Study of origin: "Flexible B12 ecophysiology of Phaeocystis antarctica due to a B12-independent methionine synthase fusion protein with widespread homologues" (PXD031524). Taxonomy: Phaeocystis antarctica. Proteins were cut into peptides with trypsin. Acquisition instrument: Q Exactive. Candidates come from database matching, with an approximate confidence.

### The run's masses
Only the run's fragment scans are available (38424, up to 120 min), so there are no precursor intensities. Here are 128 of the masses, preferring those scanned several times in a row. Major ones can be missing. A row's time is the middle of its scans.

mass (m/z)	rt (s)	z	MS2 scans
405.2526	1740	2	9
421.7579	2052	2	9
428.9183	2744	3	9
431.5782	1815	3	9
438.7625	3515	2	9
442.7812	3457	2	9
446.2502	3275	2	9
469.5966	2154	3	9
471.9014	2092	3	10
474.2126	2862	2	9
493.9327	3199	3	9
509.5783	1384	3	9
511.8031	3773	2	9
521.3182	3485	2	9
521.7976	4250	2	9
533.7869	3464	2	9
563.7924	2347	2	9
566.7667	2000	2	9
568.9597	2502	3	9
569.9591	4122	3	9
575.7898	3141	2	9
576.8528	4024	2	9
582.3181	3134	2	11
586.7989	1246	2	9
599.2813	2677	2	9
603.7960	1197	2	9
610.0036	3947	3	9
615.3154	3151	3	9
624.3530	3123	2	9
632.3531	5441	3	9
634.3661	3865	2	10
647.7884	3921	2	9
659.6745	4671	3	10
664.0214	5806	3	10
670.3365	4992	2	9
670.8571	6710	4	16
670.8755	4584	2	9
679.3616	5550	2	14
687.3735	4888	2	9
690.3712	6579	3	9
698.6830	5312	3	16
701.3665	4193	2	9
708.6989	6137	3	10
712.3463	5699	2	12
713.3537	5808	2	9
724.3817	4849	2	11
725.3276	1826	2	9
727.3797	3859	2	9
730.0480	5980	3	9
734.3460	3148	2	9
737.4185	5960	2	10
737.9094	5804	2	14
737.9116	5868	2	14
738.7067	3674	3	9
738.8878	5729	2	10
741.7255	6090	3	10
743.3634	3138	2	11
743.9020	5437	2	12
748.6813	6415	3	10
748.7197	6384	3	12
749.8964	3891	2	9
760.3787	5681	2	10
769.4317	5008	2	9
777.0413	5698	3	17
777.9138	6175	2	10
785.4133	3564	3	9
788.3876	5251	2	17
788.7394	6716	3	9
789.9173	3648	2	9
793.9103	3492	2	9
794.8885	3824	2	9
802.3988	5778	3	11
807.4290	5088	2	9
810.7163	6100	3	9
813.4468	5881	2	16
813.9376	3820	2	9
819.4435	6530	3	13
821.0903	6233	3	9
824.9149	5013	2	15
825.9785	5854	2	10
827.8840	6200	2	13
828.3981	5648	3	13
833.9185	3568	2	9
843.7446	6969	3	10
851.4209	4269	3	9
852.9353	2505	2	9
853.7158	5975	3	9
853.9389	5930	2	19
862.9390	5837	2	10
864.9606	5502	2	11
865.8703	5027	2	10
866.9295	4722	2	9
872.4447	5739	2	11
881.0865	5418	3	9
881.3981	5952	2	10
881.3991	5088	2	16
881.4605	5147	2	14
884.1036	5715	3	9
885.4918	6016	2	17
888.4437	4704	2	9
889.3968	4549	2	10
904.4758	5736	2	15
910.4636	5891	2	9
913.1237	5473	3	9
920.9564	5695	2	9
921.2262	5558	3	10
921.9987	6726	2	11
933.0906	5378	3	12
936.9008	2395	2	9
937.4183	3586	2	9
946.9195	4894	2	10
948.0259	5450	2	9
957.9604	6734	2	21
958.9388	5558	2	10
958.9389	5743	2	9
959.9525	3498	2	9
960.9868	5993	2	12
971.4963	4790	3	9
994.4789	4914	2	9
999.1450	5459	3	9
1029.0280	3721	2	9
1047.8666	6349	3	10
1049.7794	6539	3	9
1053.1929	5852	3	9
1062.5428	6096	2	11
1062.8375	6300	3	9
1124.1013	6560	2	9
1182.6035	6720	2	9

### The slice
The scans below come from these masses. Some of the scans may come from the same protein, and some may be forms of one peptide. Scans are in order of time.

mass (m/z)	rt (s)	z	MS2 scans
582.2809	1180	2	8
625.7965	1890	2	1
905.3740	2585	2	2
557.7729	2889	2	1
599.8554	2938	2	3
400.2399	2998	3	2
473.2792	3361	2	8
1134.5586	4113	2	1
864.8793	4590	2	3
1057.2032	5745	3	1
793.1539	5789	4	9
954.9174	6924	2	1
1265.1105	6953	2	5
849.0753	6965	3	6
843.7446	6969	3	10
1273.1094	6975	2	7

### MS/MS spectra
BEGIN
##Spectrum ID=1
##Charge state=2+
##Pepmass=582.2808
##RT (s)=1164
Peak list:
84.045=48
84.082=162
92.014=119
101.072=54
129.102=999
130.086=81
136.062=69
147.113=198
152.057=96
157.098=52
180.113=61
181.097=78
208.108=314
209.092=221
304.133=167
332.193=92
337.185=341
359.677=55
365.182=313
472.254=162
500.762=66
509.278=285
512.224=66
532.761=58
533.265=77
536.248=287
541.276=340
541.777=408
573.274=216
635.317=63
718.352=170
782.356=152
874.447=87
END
Candidates:
1. QPGVM(ox)VGM(ox)GQK, 0.99
Protein: Actin (PANT1444_LOCUS18605, A0A6T7U5C1)
Fragment matches:
- 84.045: Q-NH3 immonium
- 84.082: K-NH3 immonium
- 101.072: a1
- 129.102: y1-H2O
- 130.086: y1-NH3
- 147.113: y1
- 208.108: b2-H2O
- 209.092: b2-NH3
- 304.133: internal GVM(ox)
- 332.193: y3
- 365.182: b4-NH3
- 472.254: y5-CH4SO
- 536.248: y5
- 573.274: p-H2O^2
- 635.317: y6
- 718.352: y7-CH4SO
- 782.356: y7
- 874.447: y9-CH4SO

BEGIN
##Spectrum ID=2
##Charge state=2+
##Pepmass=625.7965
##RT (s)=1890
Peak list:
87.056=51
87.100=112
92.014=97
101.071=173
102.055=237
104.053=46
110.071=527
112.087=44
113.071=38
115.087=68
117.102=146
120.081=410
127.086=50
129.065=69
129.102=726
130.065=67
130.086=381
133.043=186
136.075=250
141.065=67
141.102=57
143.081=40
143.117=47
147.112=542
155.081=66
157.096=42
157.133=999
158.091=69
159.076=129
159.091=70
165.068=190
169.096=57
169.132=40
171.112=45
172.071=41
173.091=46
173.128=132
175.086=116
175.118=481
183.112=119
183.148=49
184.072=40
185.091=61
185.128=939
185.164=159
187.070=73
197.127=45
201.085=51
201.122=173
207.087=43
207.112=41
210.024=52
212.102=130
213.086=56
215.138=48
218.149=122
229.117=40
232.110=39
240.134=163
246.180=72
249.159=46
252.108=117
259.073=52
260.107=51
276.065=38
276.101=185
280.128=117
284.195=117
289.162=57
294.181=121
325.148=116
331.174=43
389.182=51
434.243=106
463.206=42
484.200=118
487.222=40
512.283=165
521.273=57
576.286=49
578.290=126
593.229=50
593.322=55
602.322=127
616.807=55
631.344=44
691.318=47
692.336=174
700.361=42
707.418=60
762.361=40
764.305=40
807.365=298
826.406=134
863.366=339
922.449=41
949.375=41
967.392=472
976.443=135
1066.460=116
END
Candidates:
1. ALVC(cam)DNGSGMVK, 0.99
Protein: Actin (PANT1444_LOCUS18605, A0A6T7U5C1)
Fragment matches:
- 87.056: N immonium
- 104.053: M immonium
- 129.102: y1-H2O
- 130.086: y1-NH3
- 133.043: C(cam) immonium
- 147.112: y1
- 157.133: a2
- 185.128: b2
- 246.180: y2
- 276.101: internal SGM
- 284.195: b3
- 434.243: y4
- 484.200: y9^2
- 521.273: y5
- 578.290: y6
- 692.336: y7
- 807.365: y8
- 949.375: y9-H2O
- 967.392: y9
- 1066.460: y10

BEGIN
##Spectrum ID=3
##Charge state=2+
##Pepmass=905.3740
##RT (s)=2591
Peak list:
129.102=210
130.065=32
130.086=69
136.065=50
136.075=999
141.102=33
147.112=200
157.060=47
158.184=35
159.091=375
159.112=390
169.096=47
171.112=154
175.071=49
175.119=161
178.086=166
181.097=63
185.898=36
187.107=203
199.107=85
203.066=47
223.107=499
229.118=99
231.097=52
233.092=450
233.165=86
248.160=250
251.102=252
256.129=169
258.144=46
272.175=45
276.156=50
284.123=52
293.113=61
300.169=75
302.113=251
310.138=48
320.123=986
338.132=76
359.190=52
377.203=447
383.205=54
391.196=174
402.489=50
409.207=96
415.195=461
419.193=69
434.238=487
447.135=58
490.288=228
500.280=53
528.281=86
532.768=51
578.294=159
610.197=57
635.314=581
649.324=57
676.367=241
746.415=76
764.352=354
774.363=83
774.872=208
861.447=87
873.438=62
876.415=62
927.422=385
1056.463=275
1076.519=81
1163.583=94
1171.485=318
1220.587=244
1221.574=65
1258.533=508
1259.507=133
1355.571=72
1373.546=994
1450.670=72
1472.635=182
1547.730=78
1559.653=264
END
Candidates:
1. YSSVDSDEYEGQW(ox)TK, 0.35
2. none of these, 0.65
Protein: MORN repeat-containing protein 5 (PANT1444_LOCUS15595, A0A7S0F4L2), if the peptide is right
Fragment matches:
- 129.102: y1-H2O
- 130.086: y1-NH3
- 136.075: Y immonium
- 147.112: y1
- 157.060: internal SS-H2O
- 159.091: W immonium
- 159.112: internal SV-CO
- 169.096: internal SV-H2O
- 175.071: internal SS
- 187.107: internal SV
- 203.066: internal DS
- 223.107: a2
- 233.092: b2-H2O
- 248.160: y2
- 251.102: b2
- 293.113: internal EY
- 310.138: a3
- 320.123: b3-H2O
- 338.132: b3
- 419.193: b4-H2O
- 447.135: internal DSDE
- 578.294: y4
- 635.314: y5
- 764.352: y6
- 927.422: y7
- 1056.463: y8
- 1171.485: y9
- 1258.533: y10
- 1373.546: y11
- 1472.635: y12
- 1559.653: y13

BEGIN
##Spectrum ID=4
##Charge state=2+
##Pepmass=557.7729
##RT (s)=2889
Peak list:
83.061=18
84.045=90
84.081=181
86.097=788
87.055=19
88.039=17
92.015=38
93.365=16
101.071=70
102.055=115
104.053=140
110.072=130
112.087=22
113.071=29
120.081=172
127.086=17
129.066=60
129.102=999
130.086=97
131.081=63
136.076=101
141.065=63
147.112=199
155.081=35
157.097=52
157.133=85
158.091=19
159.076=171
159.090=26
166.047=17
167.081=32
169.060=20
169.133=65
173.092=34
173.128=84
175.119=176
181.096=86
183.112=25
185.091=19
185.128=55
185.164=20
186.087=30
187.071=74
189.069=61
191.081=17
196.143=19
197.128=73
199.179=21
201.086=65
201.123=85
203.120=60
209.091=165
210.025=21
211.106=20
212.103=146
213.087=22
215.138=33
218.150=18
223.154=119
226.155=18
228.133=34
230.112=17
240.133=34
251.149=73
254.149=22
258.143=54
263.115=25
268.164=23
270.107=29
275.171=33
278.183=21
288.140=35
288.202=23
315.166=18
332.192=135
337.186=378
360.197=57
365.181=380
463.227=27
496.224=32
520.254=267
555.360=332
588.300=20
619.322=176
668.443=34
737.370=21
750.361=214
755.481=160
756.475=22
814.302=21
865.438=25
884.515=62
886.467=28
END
Candidates:
1. (pyro)-QPGVMVGMGQK, 0.99
Protein: Actin (PANT1444_LOCUS18605, A0A6T7U5C1)
Fragment matches:
- 84.045: a1
- 84.081: K-NH3 immonium
- 101.071: Q immonium
- 104.053: M immonium
- 129.102: y1-H2O
- 130.086: y1-NH3
- 147.112: y1
- 181.096: a2
- 191.081: b2-H2O
- 209.091: b2
- 254.149: internal PGV
- 258.143: y2-NH3
- 275.171: y2
- 288.140: internal GVM
- 315.166: y3-NH3
- 332.192: y3
- 337.186: a4
- 365.181: b4
- 463.227: y4
- 496.224: b5
- 520.254: y5
- 619.322: y6
- 750.361: y7
Another precursor seems to contribute: ASAESLPVALR (2+, m/z 557.32): b2 159.076, y1 175.119, b3 230.112, y2 288.202, y5 555.360, y6 668.443, y7 755.481, y8 884.515

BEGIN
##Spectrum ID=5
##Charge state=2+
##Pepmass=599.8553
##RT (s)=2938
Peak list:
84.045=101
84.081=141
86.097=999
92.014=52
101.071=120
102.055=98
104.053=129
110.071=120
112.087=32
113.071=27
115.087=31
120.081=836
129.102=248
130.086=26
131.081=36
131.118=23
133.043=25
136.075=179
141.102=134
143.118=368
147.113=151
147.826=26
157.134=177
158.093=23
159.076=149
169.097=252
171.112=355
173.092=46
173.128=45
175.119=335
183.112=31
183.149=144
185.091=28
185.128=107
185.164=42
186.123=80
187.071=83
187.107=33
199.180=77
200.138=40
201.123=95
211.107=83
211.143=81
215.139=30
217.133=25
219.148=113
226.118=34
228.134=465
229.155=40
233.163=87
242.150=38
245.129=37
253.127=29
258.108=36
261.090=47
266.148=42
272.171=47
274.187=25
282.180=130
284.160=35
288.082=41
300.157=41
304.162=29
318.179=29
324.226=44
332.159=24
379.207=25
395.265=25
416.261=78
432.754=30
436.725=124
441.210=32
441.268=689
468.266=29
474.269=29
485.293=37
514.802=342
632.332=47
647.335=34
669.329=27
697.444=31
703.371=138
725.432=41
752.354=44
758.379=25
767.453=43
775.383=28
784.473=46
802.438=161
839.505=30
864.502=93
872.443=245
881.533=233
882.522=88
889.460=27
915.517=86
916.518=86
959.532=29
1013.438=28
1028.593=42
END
Candidates:
1. AVFPSVIGRPR, 0.99
Protein: Actin (PANT1444_LOCUS18605, A0A6T7U5C1)
Fragment matches:
- 86.097: L/I immonium
- 112.087: R-NH3 immonium
- 120.081: F immonium
- 143.118: a2
- 158.093: y1-NH3
- 169.097: internal SV-H2O
- 171.112: b2
- 175.119: y1
- 185.091: internal PS
- 187.107: internal SV
- 217.133: internal FP-CO
- 245.129: internal FP
- 266.148: internal PSV-H2O
- 272.171: y2
- 284.160: internal PSV
- 318.179: b3
- 332.159: internal FPS
- 432.754: y8-NH3^2
- 441.268: y8^2
- 468.266: y4-NH3
- 485.293: y4
- 514.802: y9^2
- 697.444: y6
- 767.453: y7-NH3
- 784.473: y7
- 864.502: y8-NH3
- 881.533: y8
- 1028.593: y9

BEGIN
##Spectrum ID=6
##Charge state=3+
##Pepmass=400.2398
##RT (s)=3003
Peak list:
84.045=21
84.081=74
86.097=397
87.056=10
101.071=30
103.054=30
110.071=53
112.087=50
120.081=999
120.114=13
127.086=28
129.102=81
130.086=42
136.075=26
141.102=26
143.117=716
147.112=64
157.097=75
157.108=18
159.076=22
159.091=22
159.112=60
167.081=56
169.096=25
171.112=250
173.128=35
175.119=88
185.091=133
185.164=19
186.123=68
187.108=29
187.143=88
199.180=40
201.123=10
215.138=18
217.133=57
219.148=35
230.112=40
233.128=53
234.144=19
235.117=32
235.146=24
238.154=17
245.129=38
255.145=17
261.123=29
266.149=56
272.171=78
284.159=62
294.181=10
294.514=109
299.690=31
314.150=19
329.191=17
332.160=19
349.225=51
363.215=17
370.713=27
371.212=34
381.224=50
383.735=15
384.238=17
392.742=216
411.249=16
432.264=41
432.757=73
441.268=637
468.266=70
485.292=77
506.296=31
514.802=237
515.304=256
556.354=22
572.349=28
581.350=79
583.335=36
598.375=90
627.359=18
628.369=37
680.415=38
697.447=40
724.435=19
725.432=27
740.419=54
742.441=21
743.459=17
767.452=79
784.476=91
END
The same neutral mass as scan 5, in a different charge state. Recurring here: scan 5's b2, y1, y2, y4, y6, y7, y8^2 and y9^2.
Candidates:
1. AVFPSVIGRPR, 0.99
Protein: Actin (PANT1444_LOCUS18605, A0A6T7U5C1)
Fragment matches:
- 86.097: L/I immonium
- 112.087: R-NH3 immonium
- 120.081: F immonium
- 143.117: a2
- 157.097: internal PS-CO
- 157.108: y1-H2O
- 159.112: internal SV-CO
- 167.081: internal PS-H2O
- 169.096: internal SV-H2O
- 171.112: b2
- 175.119: y1
- 185.091: internal PS
- 187.108: internal SV
- 217.133: internal FP-CO
- 245.129: internal FP
- 255.145: y2-NH3
- 266.149: internal PSV-H2O
- 272.171: y2
- 284.159: internal PSV
- 294.514: y8^3
- 299.690: y5^2
- 314.150: internal FPS-H2O
- 332.160: internal FPS
- 349.225: y6^2
- 383.735: y7-H2O^2
- 392.742: y7^2
- 411.249: y3-NH3
- 432.264: y8-H2O^2
- 432.757: y8-NH3^2
- 441.268: y8^2
- 468.266: y4-NH3
- 485.292: y4
- 514.802: y9^2
- 515.304: y9^2 13C
- 581.350: y5-NH3
- 598.375: y5
- 680.415: y6-NH3
- 697.447: y6
- 767.452: y7-NH3
- 784.476: y7

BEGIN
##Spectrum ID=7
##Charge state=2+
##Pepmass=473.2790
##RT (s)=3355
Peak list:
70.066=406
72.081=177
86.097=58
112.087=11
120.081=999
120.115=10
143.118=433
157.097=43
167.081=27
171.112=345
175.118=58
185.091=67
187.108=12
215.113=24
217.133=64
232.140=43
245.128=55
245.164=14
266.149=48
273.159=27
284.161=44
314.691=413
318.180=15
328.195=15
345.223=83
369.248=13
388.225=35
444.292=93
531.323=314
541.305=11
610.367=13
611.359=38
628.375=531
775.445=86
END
Relative to scan 5, the neutral mass is about 253.15 Da lighter. Recurring here: scan 5's b2, b3 and y1. Shifted by that mass, divided by the ion's charge: scan 5's y4 to 232.140 (y2 here), y6 to 444.292 (y4 here), y7 to 531.323 (y5 here), y8 to 628.375 (y6 here), y8^2 to 314.691 (y6^2 here).
Candidates:
1. AVFPSVIGR, 0.99
Protein: Actin (PANT1444_LOCUS18605, A0A6T7U5C1)
Fragment matches:
- 70.066: P immonium
- 72.081: V immonium
- 86.097: L/I immonium
- 112.087: R-NH3 immonium
- 120.081: F immonium
- 143.118: a2
- 157.097: internal PS-CO
- 167.081: internal PS-H2O
- 171.112: b2
- 175.118: y1
- 185.091: internal PS
- 187.108: internal SV
- 215.113: y2-NH3
- 217.133: internal FP-CO
- 232.140: y2
- 245.128: internal FP
- 266.149: internal PSV-H2O
- 284.161: internal PSV
- 314.691: y6^2
- 318.180: b3
- 328.195: y3-NH3
- 345.223: y3
- 388.225: y7^2
- 444.292: y4
- 531.323: y5
- 610.367: y6-H2O
- 628.375: y6
- 775.445: y7

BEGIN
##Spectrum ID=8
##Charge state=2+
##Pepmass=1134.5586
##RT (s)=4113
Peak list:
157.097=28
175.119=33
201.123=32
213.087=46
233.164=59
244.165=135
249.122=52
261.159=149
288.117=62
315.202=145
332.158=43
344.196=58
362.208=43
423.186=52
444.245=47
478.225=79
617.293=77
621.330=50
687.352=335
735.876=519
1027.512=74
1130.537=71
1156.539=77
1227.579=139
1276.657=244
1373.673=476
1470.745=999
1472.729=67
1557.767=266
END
Candidates:
1. LFTEGYSPPPGETYTAIEAPK, 0.90
Protein: NADH-quinone oxidoreductase subunit D domain-containing protein (PANT1444_LOCUS10860, A0A7S0ENY5)
Fragment matches:
- 233.164: a2
- 244.165: y2
- 249.122: internal FT
- 261.159: b2
- 288.117: internal TEG
- 315.202: y3
- 344.196: b3-H2O
- 362.208: b3
- 444.245: y4
- 478.225: internal PPPGE
- 687.352: y13^2
- 735.876: y14^2
- 1276.657: y12
- 1373.673: y13
- 1470.745: y14
- 1557.767: y15

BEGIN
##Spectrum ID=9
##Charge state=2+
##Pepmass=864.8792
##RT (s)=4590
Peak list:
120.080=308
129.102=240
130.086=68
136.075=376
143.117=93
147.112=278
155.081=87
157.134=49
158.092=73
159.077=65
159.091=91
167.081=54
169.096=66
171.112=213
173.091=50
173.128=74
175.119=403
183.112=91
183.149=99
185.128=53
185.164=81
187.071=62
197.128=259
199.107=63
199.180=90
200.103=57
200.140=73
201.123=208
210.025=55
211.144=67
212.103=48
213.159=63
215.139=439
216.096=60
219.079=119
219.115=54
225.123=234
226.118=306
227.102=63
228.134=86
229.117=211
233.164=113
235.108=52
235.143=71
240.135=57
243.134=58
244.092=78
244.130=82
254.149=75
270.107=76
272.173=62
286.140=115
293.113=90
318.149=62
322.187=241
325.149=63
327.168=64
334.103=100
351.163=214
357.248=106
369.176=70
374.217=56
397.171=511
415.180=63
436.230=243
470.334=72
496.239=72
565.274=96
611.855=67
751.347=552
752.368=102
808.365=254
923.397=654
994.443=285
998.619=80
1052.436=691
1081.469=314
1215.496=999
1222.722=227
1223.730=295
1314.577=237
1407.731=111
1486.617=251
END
Candidates:
1. ELGDVYEGDWEGGFR, 0.99
Protein: MORN repeat-containing protein 5 (PANT1444_LOCUS15595, A0A7S0F4L2)
Fragment matches:
- 120.080: F immonium
- 136.075: Y immonium
- 143.117: internal LG-CO
- 158.092: y1-NH3
- 159.077: internal EG-CO
- 159.091: W immonium
- 171.112: internal LG
- 175.119: y1
- 187.071: internal EG
- 215.139: a2
- 225.123: b2-H2O
- 243.134: b2
- 244.092: internal EGG
- 286.140: internal LGD
- 293.113: internal YE
- 322.187: y2
- 397.171: b4-H2O
- 415.180: b4
- 436.230: y4
- 496.239: b5-H2O
- 565.274: y5
- 751.347: y6
- 923.397: y8
- 1052.436: y9
- 1215.496: y10
- 1314.577: y11
- 1486.617: y13

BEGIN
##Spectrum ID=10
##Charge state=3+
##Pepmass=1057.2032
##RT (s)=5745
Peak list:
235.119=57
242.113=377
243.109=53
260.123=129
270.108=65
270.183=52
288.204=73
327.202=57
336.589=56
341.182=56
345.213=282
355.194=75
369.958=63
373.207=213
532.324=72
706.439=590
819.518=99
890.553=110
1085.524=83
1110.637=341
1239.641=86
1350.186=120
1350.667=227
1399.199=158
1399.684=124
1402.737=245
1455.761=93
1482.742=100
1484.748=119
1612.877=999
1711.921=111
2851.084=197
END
Candidates:
1. TTGIVMDSGDGVSHTVPIYEGYALPHAILR, 0.90
Protein: Actin (PANT1444_LOCUS18605, A0A6T7U5C1)
Fragment matches:
- 235.119: internal PH
- 242.113: b3-H2O
- 260.123: b3
- 288.204: y2
- 345.213: a4
- 355.194: b4-H2O
- 373.207: b4
- 532.324: internal PHAIL
- 706.439: y6
- 819.518: y7
- 890.553: y8
- 1110.637: y10
- 1399.199: y26^2
- 1402.737: y12
- 1612.877: y14

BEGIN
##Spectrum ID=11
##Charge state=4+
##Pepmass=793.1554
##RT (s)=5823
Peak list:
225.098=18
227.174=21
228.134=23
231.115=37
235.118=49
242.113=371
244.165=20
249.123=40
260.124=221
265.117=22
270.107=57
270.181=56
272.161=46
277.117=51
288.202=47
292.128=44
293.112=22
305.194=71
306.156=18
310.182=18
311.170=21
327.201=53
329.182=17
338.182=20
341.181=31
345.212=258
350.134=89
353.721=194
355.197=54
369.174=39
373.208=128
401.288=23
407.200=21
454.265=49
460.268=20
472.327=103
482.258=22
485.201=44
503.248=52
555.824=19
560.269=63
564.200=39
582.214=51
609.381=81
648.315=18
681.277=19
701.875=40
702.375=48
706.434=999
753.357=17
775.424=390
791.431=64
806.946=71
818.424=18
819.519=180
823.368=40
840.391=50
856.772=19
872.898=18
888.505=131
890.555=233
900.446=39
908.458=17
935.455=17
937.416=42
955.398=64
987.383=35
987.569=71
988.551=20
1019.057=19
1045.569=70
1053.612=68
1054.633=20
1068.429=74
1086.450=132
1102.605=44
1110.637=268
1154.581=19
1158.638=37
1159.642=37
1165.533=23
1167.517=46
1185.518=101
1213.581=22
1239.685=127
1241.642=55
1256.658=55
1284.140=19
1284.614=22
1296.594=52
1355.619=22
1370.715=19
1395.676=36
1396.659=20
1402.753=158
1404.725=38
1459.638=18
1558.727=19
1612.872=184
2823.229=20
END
Same neutral mass as scan 10, in a different charge state. Recurring here: that scan's b4, y2, y6, y7, y8, y10, y12 and y14.
Candidates:
1. TTGIVMDSGDGVSHTVPIYEGYALPHAILR, 0.99
Protein: Actin (PANT1444_LOCUS18605, A0A6T7U5C1)
Fragment matches:
- 225.098: internal SH
- 227.174: internal IL
- 231.115: internal VM
- 235.118: internal PH
- 242.113: b3-H2O
- 260.124: b3
- 265.117: internal YE-CO
- 270.181: internal GIV
- 272.161: internal TGI
- 288.202: y2
- 292.128: internal GYA
- 293.112: internal YE
- 305.194: y5^2
- 306.156: internal PHA
- 338.182: internal HTV
- 345.212: y6-NH3^2
- 350.134: internal YEG
- 353.721: y6^2
- 355.197: b4-H2O
- 373.208: b4
- 401.288: y3
- 454.265: b5-H2O
- 472.327: y4
- 503.248: internal PIYE
- 555.824: y10^2
- 560.269: internal PIYEG
- 609.381: y5
- 701.875: y12^2
- 702.375: y12^2 13C
- 706.434: y6
- 806.946: y14^2
- 819.519: y7
- 890.555: y8
- 1019.057: y18^2
- 1053.612: y9
- 1110.637: y10
- 1239.685: y11
- 1284.140: y24^2
- 1402.753: y12
- 1612.872: y14

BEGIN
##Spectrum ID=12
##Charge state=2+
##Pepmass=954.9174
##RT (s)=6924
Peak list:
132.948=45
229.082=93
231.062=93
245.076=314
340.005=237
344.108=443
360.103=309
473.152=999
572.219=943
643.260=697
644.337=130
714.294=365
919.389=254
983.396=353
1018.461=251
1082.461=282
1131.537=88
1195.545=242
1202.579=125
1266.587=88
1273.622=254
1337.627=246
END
Candidates:
1. (ac)-ADDEVAALVC(cam)DNGSGM(ox)VK, 0.90
Protein: Actin (PANT1444_LOCUS18605, A0A6T7U5C1)
Fragment matches:
- 229.082: b2
- 231.062: internal DD
- 245.076: internal DE
- 344.108: b3
- 360.103: internal DDE
- 473.152: b4
- 572.219: b5
- 643.260: b6
- 644.337: y7-CH4SO
- 714.294: b7
- 919.389: y9-CH4SO
- 983.396: y9
- 1018.461: y10-CH4SO
- 1082.461: y10
- 1195.545: y11
- 1202.579: y12-CH4SO
- 1266.587: y12
- 1273.622: y13-CH4SO
- 1337.627: y13

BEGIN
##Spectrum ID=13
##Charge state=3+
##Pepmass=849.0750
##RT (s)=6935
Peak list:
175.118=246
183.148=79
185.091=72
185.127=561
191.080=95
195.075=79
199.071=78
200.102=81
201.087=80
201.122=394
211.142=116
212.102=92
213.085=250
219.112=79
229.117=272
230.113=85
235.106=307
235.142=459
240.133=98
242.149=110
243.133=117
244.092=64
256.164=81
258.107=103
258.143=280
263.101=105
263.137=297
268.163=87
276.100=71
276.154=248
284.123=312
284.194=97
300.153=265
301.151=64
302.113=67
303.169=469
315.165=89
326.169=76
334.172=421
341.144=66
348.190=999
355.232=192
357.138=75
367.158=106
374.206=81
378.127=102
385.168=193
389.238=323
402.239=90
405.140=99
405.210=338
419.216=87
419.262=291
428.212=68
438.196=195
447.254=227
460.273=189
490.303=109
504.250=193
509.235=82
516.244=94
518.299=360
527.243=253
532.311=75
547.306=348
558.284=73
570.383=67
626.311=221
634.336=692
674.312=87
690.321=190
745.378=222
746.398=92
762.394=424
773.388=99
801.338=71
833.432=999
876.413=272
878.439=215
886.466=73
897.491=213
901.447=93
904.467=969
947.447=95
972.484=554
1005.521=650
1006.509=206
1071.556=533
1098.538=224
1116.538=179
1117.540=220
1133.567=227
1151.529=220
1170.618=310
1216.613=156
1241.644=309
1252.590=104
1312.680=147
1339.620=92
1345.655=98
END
Candidates:
1. LAYVALDFDQEM(ox)QTAAQSSALEK, 0.99
Protein: Actin (PANT1444_LOCUS18605, A0A6T7U5C1)
Fragment matches:
- 185.127: b2
- 258.143: y2-H2O
- 276.154: y2
- 284.194: internal VAL
- 300.153: internal ALD
- 301.151: internal QTA
- 334.172: internal AYV
- 348.190: b3
- 378.127: internal DFD
- 389.238: y3
- 405.140: internal QEM(ox)
- 405.210: internal AYVA
- 419.262: a4
- 447.254: b4
- 460.273: y4
- 490.303: a5
- 518.299: b5
- 547.306: y5
- 558.284: y11-H2O^2
- 634.336: y6
- 746.398: b7
- 762.394: y7
- 833.432: y8
- 904.467: y9
- 1005.521: y10
- 1116.538: y11-NH3
- 1117.540: y11-NH3 13C
- 1133.567: y11
- 1216.613: y12-CH4SO
- 1345.655: y13-CH4SO

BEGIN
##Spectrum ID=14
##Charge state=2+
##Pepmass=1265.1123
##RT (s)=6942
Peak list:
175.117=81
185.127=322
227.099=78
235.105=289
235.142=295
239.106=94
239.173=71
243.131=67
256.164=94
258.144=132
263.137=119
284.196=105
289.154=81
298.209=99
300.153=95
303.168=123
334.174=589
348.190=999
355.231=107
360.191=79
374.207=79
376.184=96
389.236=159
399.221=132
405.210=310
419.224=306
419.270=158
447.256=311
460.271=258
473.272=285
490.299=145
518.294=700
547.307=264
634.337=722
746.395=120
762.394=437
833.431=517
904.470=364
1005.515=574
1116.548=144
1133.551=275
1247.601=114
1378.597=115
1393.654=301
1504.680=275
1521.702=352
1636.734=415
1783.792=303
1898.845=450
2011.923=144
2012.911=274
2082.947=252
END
Relative to scan 13, the neutral mass is about 15.99 Da lighter. The peaks in common include that scan's y3, y4, y5, y6, y7, y8, y9 and y10.
Candidates:
1. LAYVALDFDQEMQTAAQSSALEK, 0.99
Protein: Actin (PANT1444_LOCUS18605, A0A6T7U5C1)
Fragment matches:
- 185.127: b2
- 235.105: internal AY
- 235.142: internal YV-CO
- 243.131: internal LE
- 258.144: y2-H2O
- 263.137: internal YV
- 284.196: internal VAL
- 300.153: internal ALD
- 334.174: internal AYV
- 348.190: b3
- 376.184: internal LDF
- 389.236: y3
- 399.221: internal VALD
- 405.210: internal AYVA
- 447.256: b4
- 460.271: y4
- 490.299: a5
- 518.294: b5
- 547.307: y5
- 634.337: y6
- 746.395: b7
- 762.394: y7
- 833.431: y8
- 904.470: y9
- 1005.515: y10
- 1116.548: y11-NH3
- 1247.601: b11-H2O
- 1393.654: y13
- 1504.680: y14-NH3
- 1521.702: y14
- 1636.734: y15
- 1783.792: y16
- 1898.845: y17
- 2011.923: y18
- 2012.911: y18 13C
- 2082.947: y19

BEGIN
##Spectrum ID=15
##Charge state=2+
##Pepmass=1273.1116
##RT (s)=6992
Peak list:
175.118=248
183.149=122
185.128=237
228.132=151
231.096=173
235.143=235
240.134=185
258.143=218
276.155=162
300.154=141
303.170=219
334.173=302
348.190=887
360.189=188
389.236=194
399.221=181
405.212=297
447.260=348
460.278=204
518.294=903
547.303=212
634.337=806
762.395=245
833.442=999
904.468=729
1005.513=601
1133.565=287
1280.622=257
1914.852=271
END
The same neutral mass as scan 13, at another charge. Recurring here: scan 13's y4, y5, y6, y7, y8, y9, y10 and y11.
Candidates:
1. LAYVALDFDQEM(ox)QTAAQSSALEK, 0.99
Protein: Actin (PANT1444_LOCUS18605, A0A6T7U5C1)
Fragment matches:
- 185.128: b2
- 258.143: y2-H2O
- 276.155: y2
- 300.154: internal ALD
- 334.173: internal AYV
- 348.190: b3
- 389.236: y3
- 399.221: internal VALD
- 405.212: internal AYVA
- 447.260: b4
- 460.278: y4
- 518.294: b5
- 547.303: y5
- 634.337: y6
- 762.395: y7
- 833.442: y8
- 904.468: y9
- 1005.513: y10
- 1133.565: y11
- 1280.622: y12
- 1914.852: y17

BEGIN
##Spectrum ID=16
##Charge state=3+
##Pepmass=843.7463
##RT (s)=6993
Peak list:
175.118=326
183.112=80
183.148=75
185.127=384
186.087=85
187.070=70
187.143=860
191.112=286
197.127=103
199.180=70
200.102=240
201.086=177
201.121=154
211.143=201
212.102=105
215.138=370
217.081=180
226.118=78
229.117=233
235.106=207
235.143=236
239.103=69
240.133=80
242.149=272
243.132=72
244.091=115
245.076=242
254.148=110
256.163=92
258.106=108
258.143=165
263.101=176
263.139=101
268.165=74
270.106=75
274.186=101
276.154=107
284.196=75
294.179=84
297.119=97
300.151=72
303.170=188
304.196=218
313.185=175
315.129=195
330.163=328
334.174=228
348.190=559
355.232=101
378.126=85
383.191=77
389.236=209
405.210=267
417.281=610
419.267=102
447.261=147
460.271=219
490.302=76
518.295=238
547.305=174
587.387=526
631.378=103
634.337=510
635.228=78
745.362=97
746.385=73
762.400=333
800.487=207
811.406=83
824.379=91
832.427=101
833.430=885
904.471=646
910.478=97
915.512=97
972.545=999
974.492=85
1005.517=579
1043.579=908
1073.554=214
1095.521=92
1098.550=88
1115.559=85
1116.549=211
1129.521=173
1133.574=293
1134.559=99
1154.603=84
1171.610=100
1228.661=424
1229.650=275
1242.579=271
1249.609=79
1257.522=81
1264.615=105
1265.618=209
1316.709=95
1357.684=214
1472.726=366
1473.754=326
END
Same neutral mass as scan 14, in a different charge state. Shared peaks include that scan's y3, y4, y5, y6, y7, y8, y9 and y10.
Candidates:
1. LAYVALDFDQEMQTAAQSSALEK, 0.99
Protein: Actin (PANT1444_LOCUS18605, A0A6T7U5C1)
Fragment matches:
- 185.127: b2
- 258.143: y2-H2O
- 276.154: y2
- 284.196: internal VAL
- 334.174: internal AYV
- 348.190: b3
- 378.126: internal DFD
- 389.236: y3
- 405.210: internal AYVA
- 447.261: b4
- 460.271: y4
- 490.302: a5
- 518.295: b5
- 547.305: y5
- 631.378: b6
- 634.337: y6
- 745.362: y7-NH3
- 762.400: y7
- 833.430: y8
- 904.471: y9
- 1005.517: y10
- 1115.559: y11-H2O
- 1116.549: y11-NH3
- 1133.574: y11
- 1264.615: y12

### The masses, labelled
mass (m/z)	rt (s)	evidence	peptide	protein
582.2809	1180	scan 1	QPGVM(ox)VGM(ox)GQK	Actin (A0A6T7U5C1)
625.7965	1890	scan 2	ALVC(cam)DNGSGMVK	Actin (A0A6T7U5C1)
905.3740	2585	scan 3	YSSVDSDEYEGQW(ox)TK (only a guess)	MORN repeat-containing protein 5 (A0A7S0F4L2), if the peptide is right
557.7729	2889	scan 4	(pyro)-QPGVMVGMGQK	Actin (A0A6T7U5C1)
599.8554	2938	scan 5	AVFPSVIGRPR	Actin (A0A6T7U5C1)
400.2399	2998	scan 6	AVFPSVIGRPR	Actin (A0A6T7U5C1)
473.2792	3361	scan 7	AVFPSVIGR	Actin (A0A6T7U5C1)
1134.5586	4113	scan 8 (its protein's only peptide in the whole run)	LFTEGYSPPPGETYTAIEAPK	NADH-quinone oxidoreductase subunit D domain-containing protein (A0A7S0ENY5) (rests on one peptide)
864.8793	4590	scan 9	ELGDVYEGDWEGGFR	MORN repeat-containing protein 5 (A0A7S0F4L2)
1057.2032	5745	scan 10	TTGIVMDSGDGVSHTVPIYEGYALPHAILR	Actin (A0A6T7U5C1)
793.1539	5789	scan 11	TTGIVMDSGDGVSHTVPIYEGYALPHAILR	Actin (A0A6T7U5C1)
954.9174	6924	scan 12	(ac)-ADDEVAALVC(cam)DNGSGM(ox)VK	Actin (A0A6T7U5C1)
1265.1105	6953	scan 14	LAYVALDFDQEMQTAAQSSALEK	Actin (A0A6T7U5C1)
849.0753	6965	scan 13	LAYVALDFDQEM(ox)QTAAQSSALEK	Actin (A0A6T7U5C1)
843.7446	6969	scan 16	LAYVALDFDQEMQTAAQSSALEK	Actin (A0A6T7U5C1)
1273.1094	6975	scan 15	LAYVALDFDQEM(ox)QTAAQSSALEK	Actin (A0A6T7U5C1)

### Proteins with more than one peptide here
- Scans 1, 2, 4, 5, 6, 7, 10, 11, 12, 13, 14, 15 and 16: 7 peptides of Actin (PANT1444_LOCUS18605, A0A6T7U5C1). These scans cover residues 2-19, 30-51, 149-178 and 217-239 of its 333 residues.